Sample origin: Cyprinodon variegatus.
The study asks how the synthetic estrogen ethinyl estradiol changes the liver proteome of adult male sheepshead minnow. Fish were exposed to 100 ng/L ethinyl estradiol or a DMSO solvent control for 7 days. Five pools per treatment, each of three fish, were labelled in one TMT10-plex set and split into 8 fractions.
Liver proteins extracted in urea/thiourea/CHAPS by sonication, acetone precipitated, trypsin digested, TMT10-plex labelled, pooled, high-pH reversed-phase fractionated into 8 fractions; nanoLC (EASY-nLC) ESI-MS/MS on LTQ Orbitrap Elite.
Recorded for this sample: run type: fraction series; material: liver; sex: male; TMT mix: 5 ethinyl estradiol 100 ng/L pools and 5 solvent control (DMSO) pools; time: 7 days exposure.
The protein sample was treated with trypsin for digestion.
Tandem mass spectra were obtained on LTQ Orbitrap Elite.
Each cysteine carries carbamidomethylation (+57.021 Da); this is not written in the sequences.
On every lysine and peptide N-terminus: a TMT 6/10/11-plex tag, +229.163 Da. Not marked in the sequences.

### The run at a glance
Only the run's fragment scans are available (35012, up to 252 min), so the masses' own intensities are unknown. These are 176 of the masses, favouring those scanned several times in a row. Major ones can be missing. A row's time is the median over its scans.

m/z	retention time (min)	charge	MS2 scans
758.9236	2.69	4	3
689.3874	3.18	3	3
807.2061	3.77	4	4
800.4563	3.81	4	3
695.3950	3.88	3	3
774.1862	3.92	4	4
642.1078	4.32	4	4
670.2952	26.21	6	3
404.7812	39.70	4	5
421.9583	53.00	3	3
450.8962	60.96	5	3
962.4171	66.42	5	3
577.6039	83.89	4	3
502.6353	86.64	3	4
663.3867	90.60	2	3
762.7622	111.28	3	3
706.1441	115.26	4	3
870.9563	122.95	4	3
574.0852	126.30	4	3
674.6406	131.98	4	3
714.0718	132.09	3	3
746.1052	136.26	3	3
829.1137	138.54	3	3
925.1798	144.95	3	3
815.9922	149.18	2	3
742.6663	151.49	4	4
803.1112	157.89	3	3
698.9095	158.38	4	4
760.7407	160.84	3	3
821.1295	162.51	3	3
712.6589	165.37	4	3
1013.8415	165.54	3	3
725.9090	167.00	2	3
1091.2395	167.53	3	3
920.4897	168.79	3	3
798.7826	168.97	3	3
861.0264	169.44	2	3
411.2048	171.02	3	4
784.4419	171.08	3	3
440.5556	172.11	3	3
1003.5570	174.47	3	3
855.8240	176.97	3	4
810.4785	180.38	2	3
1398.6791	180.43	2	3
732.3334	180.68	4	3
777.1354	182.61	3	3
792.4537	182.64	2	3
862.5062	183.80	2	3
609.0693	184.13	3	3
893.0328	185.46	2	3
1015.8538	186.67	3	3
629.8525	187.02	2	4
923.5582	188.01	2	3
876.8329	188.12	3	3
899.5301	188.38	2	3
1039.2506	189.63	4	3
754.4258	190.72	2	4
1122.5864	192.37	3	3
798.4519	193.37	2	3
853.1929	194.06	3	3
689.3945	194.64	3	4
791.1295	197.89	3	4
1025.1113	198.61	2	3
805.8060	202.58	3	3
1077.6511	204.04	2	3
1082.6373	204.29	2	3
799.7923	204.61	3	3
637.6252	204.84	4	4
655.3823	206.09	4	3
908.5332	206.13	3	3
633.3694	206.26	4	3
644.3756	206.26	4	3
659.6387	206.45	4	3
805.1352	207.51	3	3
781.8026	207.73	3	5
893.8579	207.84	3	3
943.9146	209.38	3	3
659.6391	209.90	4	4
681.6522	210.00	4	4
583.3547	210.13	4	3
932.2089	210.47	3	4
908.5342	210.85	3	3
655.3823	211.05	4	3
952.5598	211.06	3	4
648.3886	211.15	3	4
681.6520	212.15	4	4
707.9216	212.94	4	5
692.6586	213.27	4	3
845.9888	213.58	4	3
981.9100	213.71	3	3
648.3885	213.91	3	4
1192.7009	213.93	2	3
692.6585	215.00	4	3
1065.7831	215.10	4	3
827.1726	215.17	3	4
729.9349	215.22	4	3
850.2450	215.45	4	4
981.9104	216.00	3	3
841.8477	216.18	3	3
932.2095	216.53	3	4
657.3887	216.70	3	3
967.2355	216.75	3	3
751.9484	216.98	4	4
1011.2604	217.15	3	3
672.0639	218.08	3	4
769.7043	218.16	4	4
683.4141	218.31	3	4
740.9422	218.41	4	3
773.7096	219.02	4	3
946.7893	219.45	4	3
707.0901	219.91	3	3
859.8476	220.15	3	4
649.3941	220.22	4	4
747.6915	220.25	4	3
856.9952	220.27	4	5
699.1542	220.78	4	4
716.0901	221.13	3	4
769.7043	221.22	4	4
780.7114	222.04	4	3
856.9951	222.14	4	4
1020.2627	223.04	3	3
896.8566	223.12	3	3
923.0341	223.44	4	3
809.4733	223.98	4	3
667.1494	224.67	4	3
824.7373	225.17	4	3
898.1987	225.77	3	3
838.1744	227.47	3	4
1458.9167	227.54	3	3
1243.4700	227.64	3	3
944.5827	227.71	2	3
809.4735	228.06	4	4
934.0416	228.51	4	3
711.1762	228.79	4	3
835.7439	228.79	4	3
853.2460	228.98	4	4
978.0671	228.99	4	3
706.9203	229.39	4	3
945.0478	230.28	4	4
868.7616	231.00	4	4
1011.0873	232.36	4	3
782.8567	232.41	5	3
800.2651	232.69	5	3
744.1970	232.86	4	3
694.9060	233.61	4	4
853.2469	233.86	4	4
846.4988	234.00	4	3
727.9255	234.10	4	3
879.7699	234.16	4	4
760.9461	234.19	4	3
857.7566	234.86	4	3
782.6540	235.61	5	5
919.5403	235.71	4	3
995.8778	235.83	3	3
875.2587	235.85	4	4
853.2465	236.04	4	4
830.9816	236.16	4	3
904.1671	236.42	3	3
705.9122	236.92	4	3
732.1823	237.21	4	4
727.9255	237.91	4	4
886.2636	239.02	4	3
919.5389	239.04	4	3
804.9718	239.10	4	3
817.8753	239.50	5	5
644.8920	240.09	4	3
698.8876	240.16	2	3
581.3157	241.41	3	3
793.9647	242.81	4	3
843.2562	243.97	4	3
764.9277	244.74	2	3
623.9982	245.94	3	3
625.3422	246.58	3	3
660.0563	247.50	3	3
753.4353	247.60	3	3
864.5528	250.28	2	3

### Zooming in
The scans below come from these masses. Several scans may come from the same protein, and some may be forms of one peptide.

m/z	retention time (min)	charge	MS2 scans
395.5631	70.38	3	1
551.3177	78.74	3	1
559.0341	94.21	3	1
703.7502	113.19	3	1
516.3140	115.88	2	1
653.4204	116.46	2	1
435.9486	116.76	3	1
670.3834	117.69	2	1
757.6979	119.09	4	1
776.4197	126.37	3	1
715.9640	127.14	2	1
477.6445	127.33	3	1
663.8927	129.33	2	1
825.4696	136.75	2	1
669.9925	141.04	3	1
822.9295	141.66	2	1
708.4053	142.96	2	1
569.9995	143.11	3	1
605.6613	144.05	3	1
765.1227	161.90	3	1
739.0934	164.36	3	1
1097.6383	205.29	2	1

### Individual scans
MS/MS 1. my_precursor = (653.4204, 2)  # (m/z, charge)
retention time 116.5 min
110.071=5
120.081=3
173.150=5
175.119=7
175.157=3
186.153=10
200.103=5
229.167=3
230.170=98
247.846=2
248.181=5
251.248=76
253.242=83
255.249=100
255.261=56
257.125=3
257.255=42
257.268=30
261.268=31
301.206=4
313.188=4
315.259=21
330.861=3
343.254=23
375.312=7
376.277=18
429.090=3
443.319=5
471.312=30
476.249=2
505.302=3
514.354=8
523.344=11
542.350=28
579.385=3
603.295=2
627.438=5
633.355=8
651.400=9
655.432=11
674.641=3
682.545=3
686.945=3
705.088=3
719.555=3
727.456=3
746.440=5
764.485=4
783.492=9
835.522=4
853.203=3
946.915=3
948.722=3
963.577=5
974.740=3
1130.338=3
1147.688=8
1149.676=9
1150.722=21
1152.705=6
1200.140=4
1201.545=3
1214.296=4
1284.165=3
First choice: LQAIQFK (prob. 99%)
Protein: Short-chain specific acyl-CoA dehydrogenase, mitochondrial (A0A3Q2CNT5)
Annotation:
Imm-F: 120.081
whole tag: 230.170
int(QAI): 313.188
a1+: 315.259
b1+: 343.254
y1+: 376.277
a2+: 443.319
b2+: 471.312
a3+: 514.354
y2+: 523.344
b3+: 542.350
a4+: 627.438
y3+: 651.400
b4+: 655.432
y4+: 764.485
b5+: 783.492
y5+: 835.522
y6+: 963.577

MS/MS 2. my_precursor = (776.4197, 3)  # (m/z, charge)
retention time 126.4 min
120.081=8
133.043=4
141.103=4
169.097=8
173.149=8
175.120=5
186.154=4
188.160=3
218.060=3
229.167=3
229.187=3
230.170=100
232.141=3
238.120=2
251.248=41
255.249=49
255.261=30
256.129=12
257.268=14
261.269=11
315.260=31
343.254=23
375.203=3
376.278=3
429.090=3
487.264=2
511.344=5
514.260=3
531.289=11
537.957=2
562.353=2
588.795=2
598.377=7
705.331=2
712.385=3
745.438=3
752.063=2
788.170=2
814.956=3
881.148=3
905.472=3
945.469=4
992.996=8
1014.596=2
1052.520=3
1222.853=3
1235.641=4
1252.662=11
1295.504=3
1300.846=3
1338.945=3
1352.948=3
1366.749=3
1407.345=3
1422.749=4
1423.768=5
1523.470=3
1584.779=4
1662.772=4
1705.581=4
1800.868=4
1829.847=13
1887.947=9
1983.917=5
First choice: IPASFCGICGFKPTTGR (prob. 99%)
Protein: Fatty-acid amide hydrolase 1 (A0A3Q2CBK4)
Annotation:
Imm-F: 120.081
Imm-C(cam): 133.043
y1+: 175.120
whole tag: 230.170
y2+: 232.141
int(PAS-H2O): 238.120
int(PAS): 256.129
a1+: 315.260
b1+: 343.254
b3+: 511.344
y5-NH3+: 514.260
y5+: 531.289
int(GFK): 562.353
b4+: 598.377
b5+: 745.438
b6+: 905.472
y16++: 992.996
y9-NH3+: 1235.641
y9+: 1252.662
y11+: 1422.749
y15+: 1887.947

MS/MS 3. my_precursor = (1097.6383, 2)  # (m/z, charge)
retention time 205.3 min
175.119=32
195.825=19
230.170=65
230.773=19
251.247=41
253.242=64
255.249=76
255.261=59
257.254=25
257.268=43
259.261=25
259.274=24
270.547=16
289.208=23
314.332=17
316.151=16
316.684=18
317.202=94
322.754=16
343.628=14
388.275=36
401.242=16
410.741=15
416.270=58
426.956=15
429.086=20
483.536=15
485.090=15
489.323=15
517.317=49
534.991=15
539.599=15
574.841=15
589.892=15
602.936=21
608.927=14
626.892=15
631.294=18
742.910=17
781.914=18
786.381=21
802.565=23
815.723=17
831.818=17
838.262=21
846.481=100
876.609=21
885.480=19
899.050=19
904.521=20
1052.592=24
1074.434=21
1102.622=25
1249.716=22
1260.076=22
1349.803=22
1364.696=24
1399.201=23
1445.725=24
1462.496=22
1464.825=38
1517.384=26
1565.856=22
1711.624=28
First choice: SVTLTDVVVFPTVATLFR (prob. 65%)
Protein: Glutathione S-transferase rho (A0A3Q2E7M0), if the peptide is right
Annotation:
y1+: 175.119
whole tag: 230.170
a1+: 289.208
int(TDV): 316.151
b1+: 317.202
a2+: 388.275
b2+: 416.270
a3+: 489.323
b3+: 517.317
b6+: 846.481
y8+: 904.521
y11+: 1249.716

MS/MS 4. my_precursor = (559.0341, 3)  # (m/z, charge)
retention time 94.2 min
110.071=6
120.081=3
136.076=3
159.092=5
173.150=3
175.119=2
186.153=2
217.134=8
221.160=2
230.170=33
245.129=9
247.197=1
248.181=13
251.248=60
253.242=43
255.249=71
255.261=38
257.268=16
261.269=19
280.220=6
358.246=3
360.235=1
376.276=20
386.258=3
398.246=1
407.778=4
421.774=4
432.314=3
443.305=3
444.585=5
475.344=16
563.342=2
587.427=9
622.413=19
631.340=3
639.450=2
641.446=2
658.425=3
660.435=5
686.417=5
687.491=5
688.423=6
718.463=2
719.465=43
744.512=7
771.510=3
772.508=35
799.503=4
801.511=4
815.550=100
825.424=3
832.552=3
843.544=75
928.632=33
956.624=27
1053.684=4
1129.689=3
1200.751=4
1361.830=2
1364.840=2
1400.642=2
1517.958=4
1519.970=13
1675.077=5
First choice: KQGAIPFVK (prob. 99%)
Protein: Fatty-acid amide hydrolase 1 (A0A3Q2CBK4)
Annotation:
Imm-F: 120.081
whole tag: 230.170
b2++: 358.246
y4++: 360.235
y1+: 376.276
y2+: 475.344
b1+: 587.427
y3+: 622.413
a2+: 687.491
y4+: 719.465
a3+: 744.512
b3+: 772.508
a4+: 815.550
y5+: 832.552
b4+: 843.544
a5+: 928.632
b5+: 956.624
b6+: 1053.684
b7+: 1200.751
p+: 1675.077

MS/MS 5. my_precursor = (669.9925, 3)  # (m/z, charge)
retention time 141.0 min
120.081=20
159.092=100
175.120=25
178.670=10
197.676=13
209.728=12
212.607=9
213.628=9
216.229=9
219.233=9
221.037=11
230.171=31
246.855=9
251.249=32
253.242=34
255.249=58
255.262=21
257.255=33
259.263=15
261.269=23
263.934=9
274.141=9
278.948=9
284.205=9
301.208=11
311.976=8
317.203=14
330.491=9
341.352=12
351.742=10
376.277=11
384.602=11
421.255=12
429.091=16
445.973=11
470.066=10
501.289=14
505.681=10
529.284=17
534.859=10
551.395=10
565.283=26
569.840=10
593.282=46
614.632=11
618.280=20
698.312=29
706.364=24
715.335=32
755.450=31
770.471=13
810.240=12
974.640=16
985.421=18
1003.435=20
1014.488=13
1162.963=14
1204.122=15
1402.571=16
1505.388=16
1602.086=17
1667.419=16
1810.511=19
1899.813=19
First choice: DM[+15.9949]TLLWGSGSPPCWR (prob. 90%)
Protein: Glutathione S-transferase rho (A0A3Q2E7M0)
Annotation:
Imm-W: 159.092
y1+: 175.120
whole tag: 230.171
a1+: 317.203
b3-CH4SO+: 529.284
a3+: 565.283
b3+: 593.282
y4+: 618.280
y5-NH3+: 698.312
b4+: 706.364
y5+: 715.335
b5-CH4SO+: 755.450
y9-H2O+: 985.421
y9+: 1003.435

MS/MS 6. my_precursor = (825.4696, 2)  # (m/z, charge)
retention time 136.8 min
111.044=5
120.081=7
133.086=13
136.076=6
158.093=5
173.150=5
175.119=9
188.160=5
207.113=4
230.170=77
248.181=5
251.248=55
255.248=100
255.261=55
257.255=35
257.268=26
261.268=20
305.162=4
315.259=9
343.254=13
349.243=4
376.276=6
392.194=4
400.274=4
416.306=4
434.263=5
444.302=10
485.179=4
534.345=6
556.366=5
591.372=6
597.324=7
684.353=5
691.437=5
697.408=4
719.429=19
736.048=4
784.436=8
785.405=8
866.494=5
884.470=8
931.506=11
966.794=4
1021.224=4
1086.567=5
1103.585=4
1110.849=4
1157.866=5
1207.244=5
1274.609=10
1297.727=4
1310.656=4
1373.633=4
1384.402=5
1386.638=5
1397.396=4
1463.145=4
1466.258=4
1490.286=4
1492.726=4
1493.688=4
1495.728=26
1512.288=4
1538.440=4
First choice: LTFQFSYGTK (prob. 99%)
Protein: Sorting and assembly machinery component 50 homolog, like (A0A3Q2EJB6)
Annotation:
Imm-F: 120.081
Imm-Y: 136.076
whole tag: 230.170
a1+: 315.259
b1+: 343.254
y1+: 376.276
a2+: 416.306
b2+: 444.302
y3+: 534.345
b3+: 591.372
a4+: 691.437
y4+: 697.408
b4+: 719.429
y5+: 784.436
b5+: 866.494
y6+: 931.506
Probable co-eluting peptide: FGYSTVVMGASFR/2 at m/z 825.93, with y1+ 175.119, b2+ 434.263, b3+ 597.324, b4+ 684.353, b5+ 785.405, b6+ 884.470

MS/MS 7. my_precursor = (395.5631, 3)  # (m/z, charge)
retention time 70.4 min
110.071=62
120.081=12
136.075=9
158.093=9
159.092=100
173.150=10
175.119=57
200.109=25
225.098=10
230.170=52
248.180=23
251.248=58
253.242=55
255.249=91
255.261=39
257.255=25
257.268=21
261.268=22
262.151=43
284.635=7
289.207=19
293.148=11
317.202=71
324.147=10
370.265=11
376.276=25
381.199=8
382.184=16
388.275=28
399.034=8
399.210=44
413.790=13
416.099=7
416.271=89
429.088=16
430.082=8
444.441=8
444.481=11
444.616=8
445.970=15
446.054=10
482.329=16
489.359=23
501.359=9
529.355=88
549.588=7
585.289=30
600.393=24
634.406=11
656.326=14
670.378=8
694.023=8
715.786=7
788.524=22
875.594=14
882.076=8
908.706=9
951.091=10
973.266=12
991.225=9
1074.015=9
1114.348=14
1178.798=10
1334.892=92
First choice: SVLAWHSR (prob. 99%)
Protein: Nudix (nucleoside diphosphate linked moiety X)-type motif 12 (A0A3Q2G187)
Annotation:
Imm-H: 110.071
y1-NH3+: 158.093
Imm-W: 159.092
y1+: 175.119
y3++: 200.109
int(HS): 225.098
whole tag: 230.170
y2+: 262.151
y4-NH3++: 284.635
a1+: 289.207
y4++: 293.148
b1+: 317.202
int(WH): 324.147
y3-H2O+: 381.199
y3-NH3+: 382.184
a2+: 388.275
y3+: 399.210
b2+: 416.271
a3+: 501.359
b3+: 529.355
y4+: 585.289
b4+: 600.393
y5+: 656.326

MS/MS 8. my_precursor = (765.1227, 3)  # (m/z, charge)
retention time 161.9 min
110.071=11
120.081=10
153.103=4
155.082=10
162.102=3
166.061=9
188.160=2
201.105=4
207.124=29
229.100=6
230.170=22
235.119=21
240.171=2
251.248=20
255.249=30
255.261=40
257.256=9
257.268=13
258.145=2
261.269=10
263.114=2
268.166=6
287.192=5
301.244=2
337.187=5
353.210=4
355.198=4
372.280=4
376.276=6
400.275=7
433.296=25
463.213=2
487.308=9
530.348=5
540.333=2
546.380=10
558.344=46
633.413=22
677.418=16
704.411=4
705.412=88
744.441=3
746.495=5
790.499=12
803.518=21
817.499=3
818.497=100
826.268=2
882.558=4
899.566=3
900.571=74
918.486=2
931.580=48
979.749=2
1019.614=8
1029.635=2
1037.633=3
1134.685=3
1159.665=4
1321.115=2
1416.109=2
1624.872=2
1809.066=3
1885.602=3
First choice: GISAFLIPMPHPGLSLGK (prob. 99%)
Protein: Short-chain specific acyl-CoA dehydrogenase, mitochondrial (A0A3Q2CNT5)
Annotation:
Imm-H: 110.071
Imm-F: 120.081
int(PG): 155.082
int(PM-CO): 201.105
int(PH-CO): 207.124
int(PM): 229.100
whole tag: 230.170
int(PH): 235.119
int(GLS): 258.145
int(PGL): 268.166
b1+: 287.192
int(PGLS): 355.198
a2+: 372.280
y1+: 376.276
b2+: 400.275
y2+: 433.296
int(PMPH): 463.213
b3+: 487.308
a4+: 530.348
b4-H2O+: 540.333
y3+: 546.380
b4+: 558.344
y4+: 633.413
a5+: 677.418
b5+: 705.412
y5+: 746.495
a6+: 790.499
y6+: 803.518
b6+: 818.497
y7-H2O+: 882.558
y7+: 900.571
b7+: 931.580
y8-H2O+: 1019.614
y8+: 1037.633
y9+: 1134.685
b9+: 1159.665

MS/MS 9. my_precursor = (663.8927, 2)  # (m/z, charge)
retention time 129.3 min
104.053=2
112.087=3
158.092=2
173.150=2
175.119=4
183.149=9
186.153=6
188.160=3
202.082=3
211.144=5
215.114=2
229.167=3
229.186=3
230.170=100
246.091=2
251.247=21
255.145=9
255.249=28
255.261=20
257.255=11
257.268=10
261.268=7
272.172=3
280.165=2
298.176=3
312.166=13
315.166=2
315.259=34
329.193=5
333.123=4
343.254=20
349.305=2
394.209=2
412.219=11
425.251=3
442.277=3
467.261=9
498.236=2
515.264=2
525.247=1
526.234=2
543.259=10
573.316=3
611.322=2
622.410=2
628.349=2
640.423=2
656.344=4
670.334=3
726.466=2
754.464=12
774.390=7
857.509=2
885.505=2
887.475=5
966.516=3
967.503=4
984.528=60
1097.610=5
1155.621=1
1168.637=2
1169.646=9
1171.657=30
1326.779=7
First choice: IPLSNMLGPR (prob. 99%)
Protein: Short-chain specific acyl-CoA dehydrogenase, mitochondrial (A0A3Q2CNT5)
Annotation:
Imm-M: 104.053
Imm-R-NH3: 112.087
y1-NH3+: 158.092
y1+: 175.119
whole tag: 230.170
y2-NH3+: 255.145
y2+: 272.172
int(PLS-H2O): 280.165
int(PLS): 298.176
y3-NH3+: 312.166
int(LSN): 315.166
a1+: 315.259
y3+: 329.193
int(SNM): 333.123
b1+: 343.254
int(PLSN): 412.219
y4-NH3+: 425.251
y4+: 442.277
int(PLSNM): 543.259
y5+: 573.316
b4-H2O+: 622.410
b4+: 640.423
int(PLSNML): 656.344
y6-NH3+: 670.334
a5+: 726.466
b5+: 754.464
y7+: 774.390
a6+: 857.509
b6+: 885.505
y8+: 887.475
y9-H2O+: 966.516
y9-NH3+: 967.503
y9+: 984.528
p+: 1326.779

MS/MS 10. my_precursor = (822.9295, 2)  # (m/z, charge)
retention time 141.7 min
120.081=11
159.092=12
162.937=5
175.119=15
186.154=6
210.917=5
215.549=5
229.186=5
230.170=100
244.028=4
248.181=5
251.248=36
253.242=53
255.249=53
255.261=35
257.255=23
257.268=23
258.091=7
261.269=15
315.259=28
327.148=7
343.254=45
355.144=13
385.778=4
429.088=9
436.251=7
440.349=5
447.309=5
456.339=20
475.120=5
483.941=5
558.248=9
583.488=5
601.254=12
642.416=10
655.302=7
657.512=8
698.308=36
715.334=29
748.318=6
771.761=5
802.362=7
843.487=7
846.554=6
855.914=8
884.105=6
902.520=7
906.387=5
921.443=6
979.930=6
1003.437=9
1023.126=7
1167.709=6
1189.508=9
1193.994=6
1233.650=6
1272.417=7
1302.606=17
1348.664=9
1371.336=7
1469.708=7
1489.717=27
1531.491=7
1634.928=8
Against scan 5, the neutral mass is about 363.11 Da lighter. The peaks in common include that scan's y1+, y5+ and y9+. Moved by the same mass: that scan's b4+ to 343.254 (b1+ here).
First choice: LLWGSGSPPCWR (prob. 99%)
Protein: Glutathione S-transferase rho (A0A3Q2E7M0)
Annotation:
Imm-W: 159.092
y1+: 175.119
whole tag: 230.170
a1+: 315.259
b1+: 343.254
int(PPC): 355.144
b2+: 456.339
y4-NH3+: 601.254
b3+: 642.416
y5-NH3+: 698.308
y5+: 715.334
y6+: 802.362
b6+: 843.487
y9+: 1003.437
y10+: 1189.508
y11+: 1302.606

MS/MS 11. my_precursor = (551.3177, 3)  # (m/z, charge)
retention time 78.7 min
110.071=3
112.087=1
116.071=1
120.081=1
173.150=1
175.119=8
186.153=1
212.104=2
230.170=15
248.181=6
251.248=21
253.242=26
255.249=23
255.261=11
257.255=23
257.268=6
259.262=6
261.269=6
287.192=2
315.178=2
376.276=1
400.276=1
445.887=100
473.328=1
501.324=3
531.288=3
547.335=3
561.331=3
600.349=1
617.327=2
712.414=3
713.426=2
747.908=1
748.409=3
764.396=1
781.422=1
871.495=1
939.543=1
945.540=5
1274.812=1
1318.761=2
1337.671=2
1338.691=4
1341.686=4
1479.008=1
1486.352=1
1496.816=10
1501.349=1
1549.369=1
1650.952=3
First choice: GICGFKPTTGR (prob. 90%)
Protein: Fatty-acid amide hydrolase 1 (A0A3Q2CBK4)
Annotation:
Imm-R-NH3: 112.087
Imm-F: 120.081
y1+: 175.119
whole tag: 230.170
b1+: 287.192
y3-H2O+: 315.178
b2+: 400.276
y5+: 531.288
b6++: 561.331
b4+: 617.327
b5+: 764.396

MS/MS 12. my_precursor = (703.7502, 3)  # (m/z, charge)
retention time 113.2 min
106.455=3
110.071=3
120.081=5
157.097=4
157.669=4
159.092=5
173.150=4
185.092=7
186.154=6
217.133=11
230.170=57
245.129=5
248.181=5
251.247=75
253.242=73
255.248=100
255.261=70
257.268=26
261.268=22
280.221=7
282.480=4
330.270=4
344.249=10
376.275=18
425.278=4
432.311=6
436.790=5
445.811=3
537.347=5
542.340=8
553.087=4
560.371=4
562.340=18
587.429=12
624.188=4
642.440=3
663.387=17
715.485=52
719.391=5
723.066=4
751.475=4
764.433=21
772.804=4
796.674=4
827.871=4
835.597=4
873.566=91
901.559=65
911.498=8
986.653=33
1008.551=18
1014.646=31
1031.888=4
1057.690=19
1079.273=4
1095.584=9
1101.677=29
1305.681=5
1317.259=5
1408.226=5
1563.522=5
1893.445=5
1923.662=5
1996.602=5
First choice: KQWISPFTTGEK (prob. 99%)
Protein: Short-chain specific acyl-CoA dehydrogenase, mitochondrial (A0A3Q2CNT5)
Annotation:
Imm-F: 120.081
Imm-W: 159.092
whole tag: 230.170
y1+: 376.275
b5-H2O++: 542.340
y3+: 562.340
b1+: 587.429
y4+: 663.387
b2+: 715.485
y5+: 764.433
a3+: 873.566
b3+: 901.559
y6+: 911.498
a4+: 986.653
y7+: 1008.551
b4+: 1014.646
y8+: 1095.584
b5+: 1101.677

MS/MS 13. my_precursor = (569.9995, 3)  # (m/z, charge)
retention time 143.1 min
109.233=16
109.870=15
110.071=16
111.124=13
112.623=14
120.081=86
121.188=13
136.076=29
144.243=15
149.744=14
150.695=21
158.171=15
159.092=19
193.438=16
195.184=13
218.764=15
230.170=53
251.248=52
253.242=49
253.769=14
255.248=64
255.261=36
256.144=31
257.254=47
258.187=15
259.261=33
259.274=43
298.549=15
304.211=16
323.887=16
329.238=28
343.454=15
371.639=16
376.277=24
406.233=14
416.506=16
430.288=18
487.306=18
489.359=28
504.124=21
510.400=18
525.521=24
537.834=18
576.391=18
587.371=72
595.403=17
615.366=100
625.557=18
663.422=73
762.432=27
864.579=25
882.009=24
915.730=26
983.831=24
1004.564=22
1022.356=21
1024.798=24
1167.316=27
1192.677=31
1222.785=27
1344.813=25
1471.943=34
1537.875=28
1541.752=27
First choice: VTGQFPWSSLK (prob. 99%)
Protein: Sorting and assembly machinery component 50 homolog, like (A0A3Q2EJB6)
Annotation:
Imm-F: 120.081
Imm-W: 159.092
whole tag: 230.170
b1+: 329.238
y1+: 376.277
b2+: 430.288
b3+: 487.306
y2+: 489.359
y3+: 576.391
a4+: 587.371
b4+: 615.366
y4+: 663.422
b5+: 762.432

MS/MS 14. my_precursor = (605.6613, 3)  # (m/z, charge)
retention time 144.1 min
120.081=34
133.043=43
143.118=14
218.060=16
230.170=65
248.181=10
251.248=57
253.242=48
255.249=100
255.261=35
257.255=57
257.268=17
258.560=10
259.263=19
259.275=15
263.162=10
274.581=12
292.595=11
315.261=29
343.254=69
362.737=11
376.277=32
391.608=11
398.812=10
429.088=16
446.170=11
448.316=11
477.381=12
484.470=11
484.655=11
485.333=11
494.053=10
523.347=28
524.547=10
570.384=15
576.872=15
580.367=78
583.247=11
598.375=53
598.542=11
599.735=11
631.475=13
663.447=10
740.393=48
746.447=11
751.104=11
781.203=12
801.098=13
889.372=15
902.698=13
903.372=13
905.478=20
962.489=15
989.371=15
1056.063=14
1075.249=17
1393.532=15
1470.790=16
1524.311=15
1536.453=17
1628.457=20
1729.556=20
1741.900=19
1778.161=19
Against scan 2, the neutral mass is about 512.28 Da lighter. Recurring here: scan 2's b1+, b4+ and b6+. Moved by the same mass: scan 2's y9+ to 740.393 (y4+ here).
First choice: IPASFCGICGFK (prob. 99%)
Protein: Fatty-acid amide hydrolase 1 (A0A3Q2CBK4)
Annotation:
Imm-F: 120.081
Imm-C(cam): 133.043
whole tag: 230.170
a1+: 315.261
b1+: 343.254
y1+: 376.277
y2+: 523.347
a4+: 570.384
y3+: 580.367
b4+: 598.375
y4+: 740.393
b6+: 905.478
b7+: 962.489

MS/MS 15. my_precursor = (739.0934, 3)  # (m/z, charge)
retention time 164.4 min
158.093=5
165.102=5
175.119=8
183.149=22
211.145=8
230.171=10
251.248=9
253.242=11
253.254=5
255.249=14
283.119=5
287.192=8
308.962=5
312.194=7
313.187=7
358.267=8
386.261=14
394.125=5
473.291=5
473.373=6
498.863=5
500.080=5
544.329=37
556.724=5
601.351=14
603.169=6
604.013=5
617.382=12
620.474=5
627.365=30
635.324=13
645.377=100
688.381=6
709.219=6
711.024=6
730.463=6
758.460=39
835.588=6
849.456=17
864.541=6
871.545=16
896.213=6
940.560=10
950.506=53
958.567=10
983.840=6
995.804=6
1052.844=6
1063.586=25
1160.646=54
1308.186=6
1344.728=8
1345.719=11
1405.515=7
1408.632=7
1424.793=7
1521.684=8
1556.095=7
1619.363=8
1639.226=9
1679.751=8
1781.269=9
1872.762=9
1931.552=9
First choice: GVSATILSPPITTLFQGQR (prob. 90%); GVSATILSPPITTIFQGQR (prob. 5%)
Protein: von Willebrand factor A domain-containing protein 5A-like (A0A3Q2DBH7)
Annotation under the best match:
y1-NH3+: 158.093
y1+: 175.119
int(PI-CO): 183.149
int(PI): 211.145
whole tag: 230.171
b1+: 287.192
int(PIT): 312.194
a2+: 358.267
b2+: 386.261
b3+: 473.291
b4+: 544.329
a5+: 617.382
b5-H2O+: 627.365
y5+: 635.324
b5+: 645.377
a6+: 730.463
b6+: 758.460
y7+: 849.456
b7+: 871.545
b8-H2O+: 940.560
y8+: 950.506
b8+: 958.567
y9+: 1063.586
y10+: 1160.646
y12+: 1344.728
y12+ iso1: 1345.719

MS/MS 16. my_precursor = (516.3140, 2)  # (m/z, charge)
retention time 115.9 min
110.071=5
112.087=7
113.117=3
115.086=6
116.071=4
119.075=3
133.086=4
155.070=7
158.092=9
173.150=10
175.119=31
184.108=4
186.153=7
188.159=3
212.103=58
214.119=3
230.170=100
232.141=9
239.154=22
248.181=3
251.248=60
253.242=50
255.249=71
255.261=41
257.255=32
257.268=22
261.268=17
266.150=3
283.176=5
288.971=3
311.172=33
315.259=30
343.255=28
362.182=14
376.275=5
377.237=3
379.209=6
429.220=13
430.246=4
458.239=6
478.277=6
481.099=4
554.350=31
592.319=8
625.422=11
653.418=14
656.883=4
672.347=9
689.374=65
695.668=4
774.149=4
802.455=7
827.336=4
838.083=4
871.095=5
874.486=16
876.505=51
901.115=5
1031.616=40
First choice: LPNVFGR (prob. 99%)
Protein: Sorting and assembly machinery component 50 homolog, like (A0A3Q2EJB6)
Annotation:
Imm-R-NH3: 112.087
y1-NH3+: 158.092
y1+: 175.119
whole tag: 230.170
y2+: 232.141
int(PNV): 311.172
a1+: 315.259
b1+: 343.255
y3-NH3+: 362.182
y3+: 379.209
int(PNVF): 458.239
y4+: 478.277
b3+: 554.350
y5+: 592.319
a4+: 625.422
b4+: 653.418
y6-NH3+: 672.347
y6+: 689.374
p+: 1031.616

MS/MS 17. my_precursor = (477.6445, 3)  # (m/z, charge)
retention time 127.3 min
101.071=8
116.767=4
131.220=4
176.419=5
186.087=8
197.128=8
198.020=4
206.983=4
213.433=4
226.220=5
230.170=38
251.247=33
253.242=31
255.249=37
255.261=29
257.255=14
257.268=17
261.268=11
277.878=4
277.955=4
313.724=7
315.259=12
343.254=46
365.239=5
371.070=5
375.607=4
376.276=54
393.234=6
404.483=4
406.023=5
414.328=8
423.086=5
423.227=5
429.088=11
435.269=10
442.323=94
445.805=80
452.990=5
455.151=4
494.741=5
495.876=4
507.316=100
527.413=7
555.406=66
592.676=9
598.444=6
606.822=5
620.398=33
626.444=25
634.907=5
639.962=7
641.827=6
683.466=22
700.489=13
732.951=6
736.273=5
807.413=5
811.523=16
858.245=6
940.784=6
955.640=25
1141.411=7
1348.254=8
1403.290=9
First choice: LVIAGQIMK (prob. 99%)
Protein: Short-chain specific acyl-CoA dehydrogenase, mitochondrial (A0A3Q2CNT5)
Annotation:
Imm-Q: 101.071
int(GQ): 186.087
whole tag: 230.170
a1+: 315.259
b1+: 343.254
y1+: 376.276
a2+: 414.328
b2+: 442.323
y2+: 507.316
a3+: 527.413
b3+: 555.406
y3+: 620.398
b4+: 626.444
b5+: 683.466
b6+: 811.523

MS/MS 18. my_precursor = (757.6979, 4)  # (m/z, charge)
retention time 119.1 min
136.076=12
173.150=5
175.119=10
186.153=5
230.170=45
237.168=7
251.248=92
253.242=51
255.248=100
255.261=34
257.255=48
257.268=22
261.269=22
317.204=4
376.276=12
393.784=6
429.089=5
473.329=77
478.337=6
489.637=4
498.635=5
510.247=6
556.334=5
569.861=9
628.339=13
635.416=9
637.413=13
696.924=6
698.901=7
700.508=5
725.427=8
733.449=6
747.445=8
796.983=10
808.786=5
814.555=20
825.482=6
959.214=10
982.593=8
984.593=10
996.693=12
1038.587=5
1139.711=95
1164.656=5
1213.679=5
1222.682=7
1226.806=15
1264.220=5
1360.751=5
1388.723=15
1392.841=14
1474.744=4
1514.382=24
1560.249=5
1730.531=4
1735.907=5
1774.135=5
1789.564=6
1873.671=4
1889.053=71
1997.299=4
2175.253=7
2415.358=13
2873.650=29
First choice: LKGGPLDPCLRPQVTTYSIPK (prob. 90%)
Protein: Fatty-acid amide hydrolase 1 (A0A3Q2CBK4)
Annotation:
Imm-Y: 136.076
whole tag: 230.170
y2++: 237.168
y1+: 376.276
y2+: 473.329
b9++: 698.901
b2+: 700.508
b4+: 814.555
y7+: 1038.587
b7+: 1139.711
p++: 1514.382
y14+: 1889.053
b16-NH3+: 2175.253

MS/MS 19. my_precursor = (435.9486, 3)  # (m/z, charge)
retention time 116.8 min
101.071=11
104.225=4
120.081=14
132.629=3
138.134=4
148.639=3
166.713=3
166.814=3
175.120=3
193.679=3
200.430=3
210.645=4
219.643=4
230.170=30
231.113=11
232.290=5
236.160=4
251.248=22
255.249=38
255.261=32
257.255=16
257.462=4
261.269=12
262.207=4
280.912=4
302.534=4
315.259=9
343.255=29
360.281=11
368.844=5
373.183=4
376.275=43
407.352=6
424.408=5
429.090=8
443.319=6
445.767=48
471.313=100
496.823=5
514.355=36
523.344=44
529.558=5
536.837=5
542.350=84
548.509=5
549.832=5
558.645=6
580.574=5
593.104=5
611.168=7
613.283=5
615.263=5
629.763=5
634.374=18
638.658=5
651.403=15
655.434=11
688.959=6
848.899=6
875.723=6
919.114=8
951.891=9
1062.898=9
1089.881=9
Same neutral mass as scan 1, at another charge and at about the same time. Shared peaks include that scan's b1+, b2+, b3+, b4+, y1+, y2+ and y3+.
First choice: LQAIQFK (prob. 99%)
Protein: Short-chain specific acyl-CoA dehydrogenase, mitochondrial (A0A3Q2CNT5)
Annotation:
Imm-Q: 101.071
Imm-F: 120.081
whole tag: 230.170
a1+: 315.259
b1+: 343.255
y1+: 376.275
a2+: 443.319
b2+: 471.313
a3+: 514.355
y2+: 523.344
b3+: 542.350
y3-NH3+: 634.374
y3+: 651.403
b4+: 655.434

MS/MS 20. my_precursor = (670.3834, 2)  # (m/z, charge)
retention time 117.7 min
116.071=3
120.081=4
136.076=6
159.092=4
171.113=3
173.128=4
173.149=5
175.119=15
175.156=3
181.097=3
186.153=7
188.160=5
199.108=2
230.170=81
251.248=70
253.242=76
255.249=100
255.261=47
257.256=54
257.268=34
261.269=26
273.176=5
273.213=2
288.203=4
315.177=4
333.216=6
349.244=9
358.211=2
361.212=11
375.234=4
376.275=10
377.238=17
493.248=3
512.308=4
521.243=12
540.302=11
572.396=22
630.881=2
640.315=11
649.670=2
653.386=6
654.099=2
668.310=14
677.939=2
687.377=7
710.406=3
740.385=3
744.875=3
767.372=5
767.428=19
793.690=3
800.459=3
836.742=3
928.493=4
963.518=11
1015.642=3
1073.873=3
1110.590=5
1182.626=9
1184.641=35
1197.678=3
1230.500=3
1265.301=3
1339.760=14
First choice: FYLGGPTSIR (prob. 90%)
Protein: a variant or close relative of Sorting and assembly machinery component 50 homolog, like (A0A3Q2EJB6)
Annotation:
Imm-F: 120.081
Imm-Y: 136.076
y1+: 175.119
whole tag: 230.170
y2+: 288.203
a1+: 349.244
y3-NH3+: 358.211
y3+: 375.234
b1+: 377.238
a2+: 512.308
b2+: 540.302
b3+: 653.386
y7+: 687.377
b4+: 710.406
b5+: 767.428
y8+: 800.459
y9+: 963.518
p+: 1339.760

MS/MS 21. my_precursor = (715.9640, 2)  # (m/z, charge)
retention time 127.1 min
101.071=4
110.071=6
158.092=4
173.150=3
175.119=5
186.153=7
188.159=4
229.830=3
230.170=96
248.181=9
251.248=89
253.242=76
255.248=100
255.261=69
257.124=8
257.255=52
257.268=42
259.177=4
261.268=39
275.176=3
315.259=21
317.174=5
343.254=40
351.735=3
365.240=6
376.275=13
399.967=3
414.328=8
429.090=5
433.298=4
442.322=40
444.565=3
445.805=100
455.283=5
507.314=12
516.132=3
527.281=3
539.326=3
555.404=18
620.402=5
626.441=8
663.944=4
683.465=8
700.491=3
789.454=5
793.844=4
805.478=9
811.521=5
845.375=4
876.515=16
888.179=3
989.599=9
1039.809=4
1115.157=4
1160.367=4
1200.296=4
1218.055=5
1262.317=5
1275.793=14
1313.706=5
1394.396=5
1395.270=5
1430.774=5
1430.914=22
The same neutral mass as scan 17, in a different charge state and at about the same time. The peaks in common include that scan's b2+, b3+, b4+, b5+, b6+, y1+, y2+ and y3+.
First choice: LVIAGQIMK (prob. 99%)
Protein: Short-chain specific acyl-CoA dehydrogenase, mitochondrial (A0A3Q2CNT5)
Annotation:
Imm-Q: 101.071
whole tag: 230.170
a1+: 315.259
b1+: 343.254
y1+: 376.275
a2+: 414.328
b2+: 442.322
y2+: 507.314
b3+: 555.404
y3+: 620.402
b4+: 626.441
b5+: 683.465
y5+: 805.478
b6+: 811.521
y6+: 876.515
y7+: 989.599
p+: 1430.914

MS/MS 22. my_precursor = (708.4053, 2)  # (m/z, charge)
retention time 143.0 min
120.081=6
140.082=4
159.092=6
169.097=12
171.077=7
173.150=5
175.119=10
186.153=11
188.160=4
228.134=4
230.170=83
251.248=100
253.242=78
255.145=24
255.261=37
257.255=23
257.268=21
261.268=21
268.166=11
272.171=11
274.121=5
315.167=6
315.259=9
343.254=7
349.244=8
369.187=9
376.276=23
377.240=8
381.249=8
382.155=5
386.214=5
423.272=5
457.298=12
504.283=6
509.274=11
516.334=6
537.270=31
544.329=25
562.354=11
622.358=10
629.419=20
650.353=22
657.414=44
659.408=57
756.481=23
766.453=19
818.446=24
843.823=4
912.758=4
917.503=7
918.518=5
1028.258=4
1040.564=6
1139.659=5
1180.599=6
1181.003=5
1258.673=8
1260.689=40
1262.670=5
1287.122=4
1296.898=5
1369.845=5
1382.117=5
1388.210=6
First choice: FCLPAVLNPR (prob. 99%)
Protein: von Willebrand factor A domain-containing protein 5A-like (A0A3Q2DBH7)
Annotation:
Imm-F: 120.081
y1+: 175.119
whole tag: 230.170
y2-NH3+: 255.145
y2+: 272.171
a1+: 349.244
y3-NH3+: 369.187
b1+: 377.240
y3+: 386.214
a2+: 509.274
b2+: 537.270
a3+: 622.358
b3+: 650.353
y7+: 766.453
b5+: 818.446
b6+: 917.503

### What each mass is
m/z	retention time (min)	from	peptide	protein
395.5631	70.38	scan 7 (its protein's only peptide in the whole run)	SVLAWHSR	Nudix (nucleoside diphosphate linked moiety X)-type motif 12 (A0A3Q2G187) (rests on one peptide)
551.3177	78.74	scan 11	GICGFKPTTGR	Fatty-acid amide hydrolase 1 (A0A3Q2CBK4)
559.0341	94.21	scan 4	KQGAIPFVK	Fatty-acid amide hydrolase 1 (A0A3Q2CBK4)
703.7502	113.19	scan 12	KQWISPFTTGEK	Short-chain specific acyl-CoA dehydrogenase, mitochondrial (A0A3Q2CNT5)
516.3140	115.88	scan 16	LPNVFGR	Sorting and assembly machinery component 50 homolog, like (A0A3Q2EJB6)
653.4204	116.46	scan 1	LQAIQFK	Short-chain specific acyl-CoA dehydrogenase, mitochondrial (A0A3Q2CNT5)
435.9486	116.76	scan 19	LQAIQFK	Short-chain specific acyl-CoA dehydrogenase, mitochondrial (A0A3Q2CNT5)
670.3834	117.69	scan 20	FYLGGPTSIR	a variant or close relative of Sorting and assembly machinery component 50 homolog, like (A0A3Q2EJB6)
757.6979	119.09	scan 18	LKGGPLDPCLRPQVTTYSIPK	Fatty-acid amide hydrolase 1 (A0A3Q2CBK4)
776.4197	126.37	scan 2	IPASFCGICGFKPTTGR	Fatty-acid amide hydrolase 1 (A0A3Q2CBK4)
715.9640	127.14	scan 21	LVIAGQIMK	Short-chain specific acyl-CoA dehydrogenase, mitochondrial (A0A3Q2CNT5)
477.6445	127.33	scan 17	LVIAGQIMK	Short-chain specific acyl-CoA dehydrogenase, mitochondrial (A0A3Q2CNT5)
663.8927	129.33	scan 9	IPLSNMLGPR	Short-chain specific acyl-CoA dehydrogenase, mitochondrial (A0A3Q2CNT5)
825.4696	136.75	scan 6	LTFQFSYGTK	Sorting and assembly machinery component 50 homolog, like (A0A3Q2EJB6)
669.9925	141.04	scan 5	DM[+15.9949]TLLWGSGSPPCWR	Glutathione S-transferase rho (A0A3Q2E7M0)
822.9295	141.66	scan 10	LLWGSGSPPCWR	Glutathione S-transferase rho (A0A3Q2E7M0)
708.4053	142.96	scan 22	FCLPAVLNPR	von Willebrand factor A domain-containing protein 5A-like (A0A3Q2DBH7)
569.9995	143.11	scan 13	VTGQFPWSSLK	Sorting and assembly machinery component 50 homolog, like (A0A3Q2EJB6)
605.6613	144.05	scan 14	IPASFCGICGFK	Fatty-acid amide hydrolase 1 (A0A3Q2CBK4)
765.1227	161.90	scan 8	GISAFLIPMPHPGLSLGK	Short-chain specific acyl-CoA dehydrogenase, mitochondrial (A0A3Q2CNT5)
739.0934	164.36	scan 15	GVSATILSPPITTLFQGQR	von Willebrand factor A domain-containing protein 5A-like (A0A3Q2DBH7)
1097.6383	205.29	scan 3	SVTLTDVVVFPTVATLFR (uncertain)	Glutathione S-transferase rho (A0A3Q2E7M0), if the peptide is right

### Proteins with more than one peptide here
- Scans 1, 8, 9, 12, 17, 19 and 21: 5 peptides of Short-chain specific acyl-CoA dehydrogenase, mitochondrial (A0A3Q2CNT5). These scans cover residues 136-147, 208-225, 247-256, 306-312 and 399-407 of its 411 residues.
- Scans 2, 4, 11, 14 and 18: 5 peptides of Fatty-acid amide hydrolase 1 (A0A3Q2CBK4). These scans cover residues 165-173, 233-249 and 375-395 of its 557 residues.
- Scans 5 and 10: 2 peptides of Glutathione S-transferase rho (A0A3Q2E7M0). These scans cover residues 4-18 of its 226 residues. Scan 3 may belong here too.
- Scans 6, 13, 16 and 20: 4 peptides of Sorting and assembly machinery component 50 homolog, like (A0A3Q2EJB6) or of its close relatives.
- Scans 15 and 22: 2 peptides of von Willebrand factor A domain-containing protein 5A-like (A0A3Q2DBH7). These scans cover residues 143-152 and 471-489 of its 751 residues.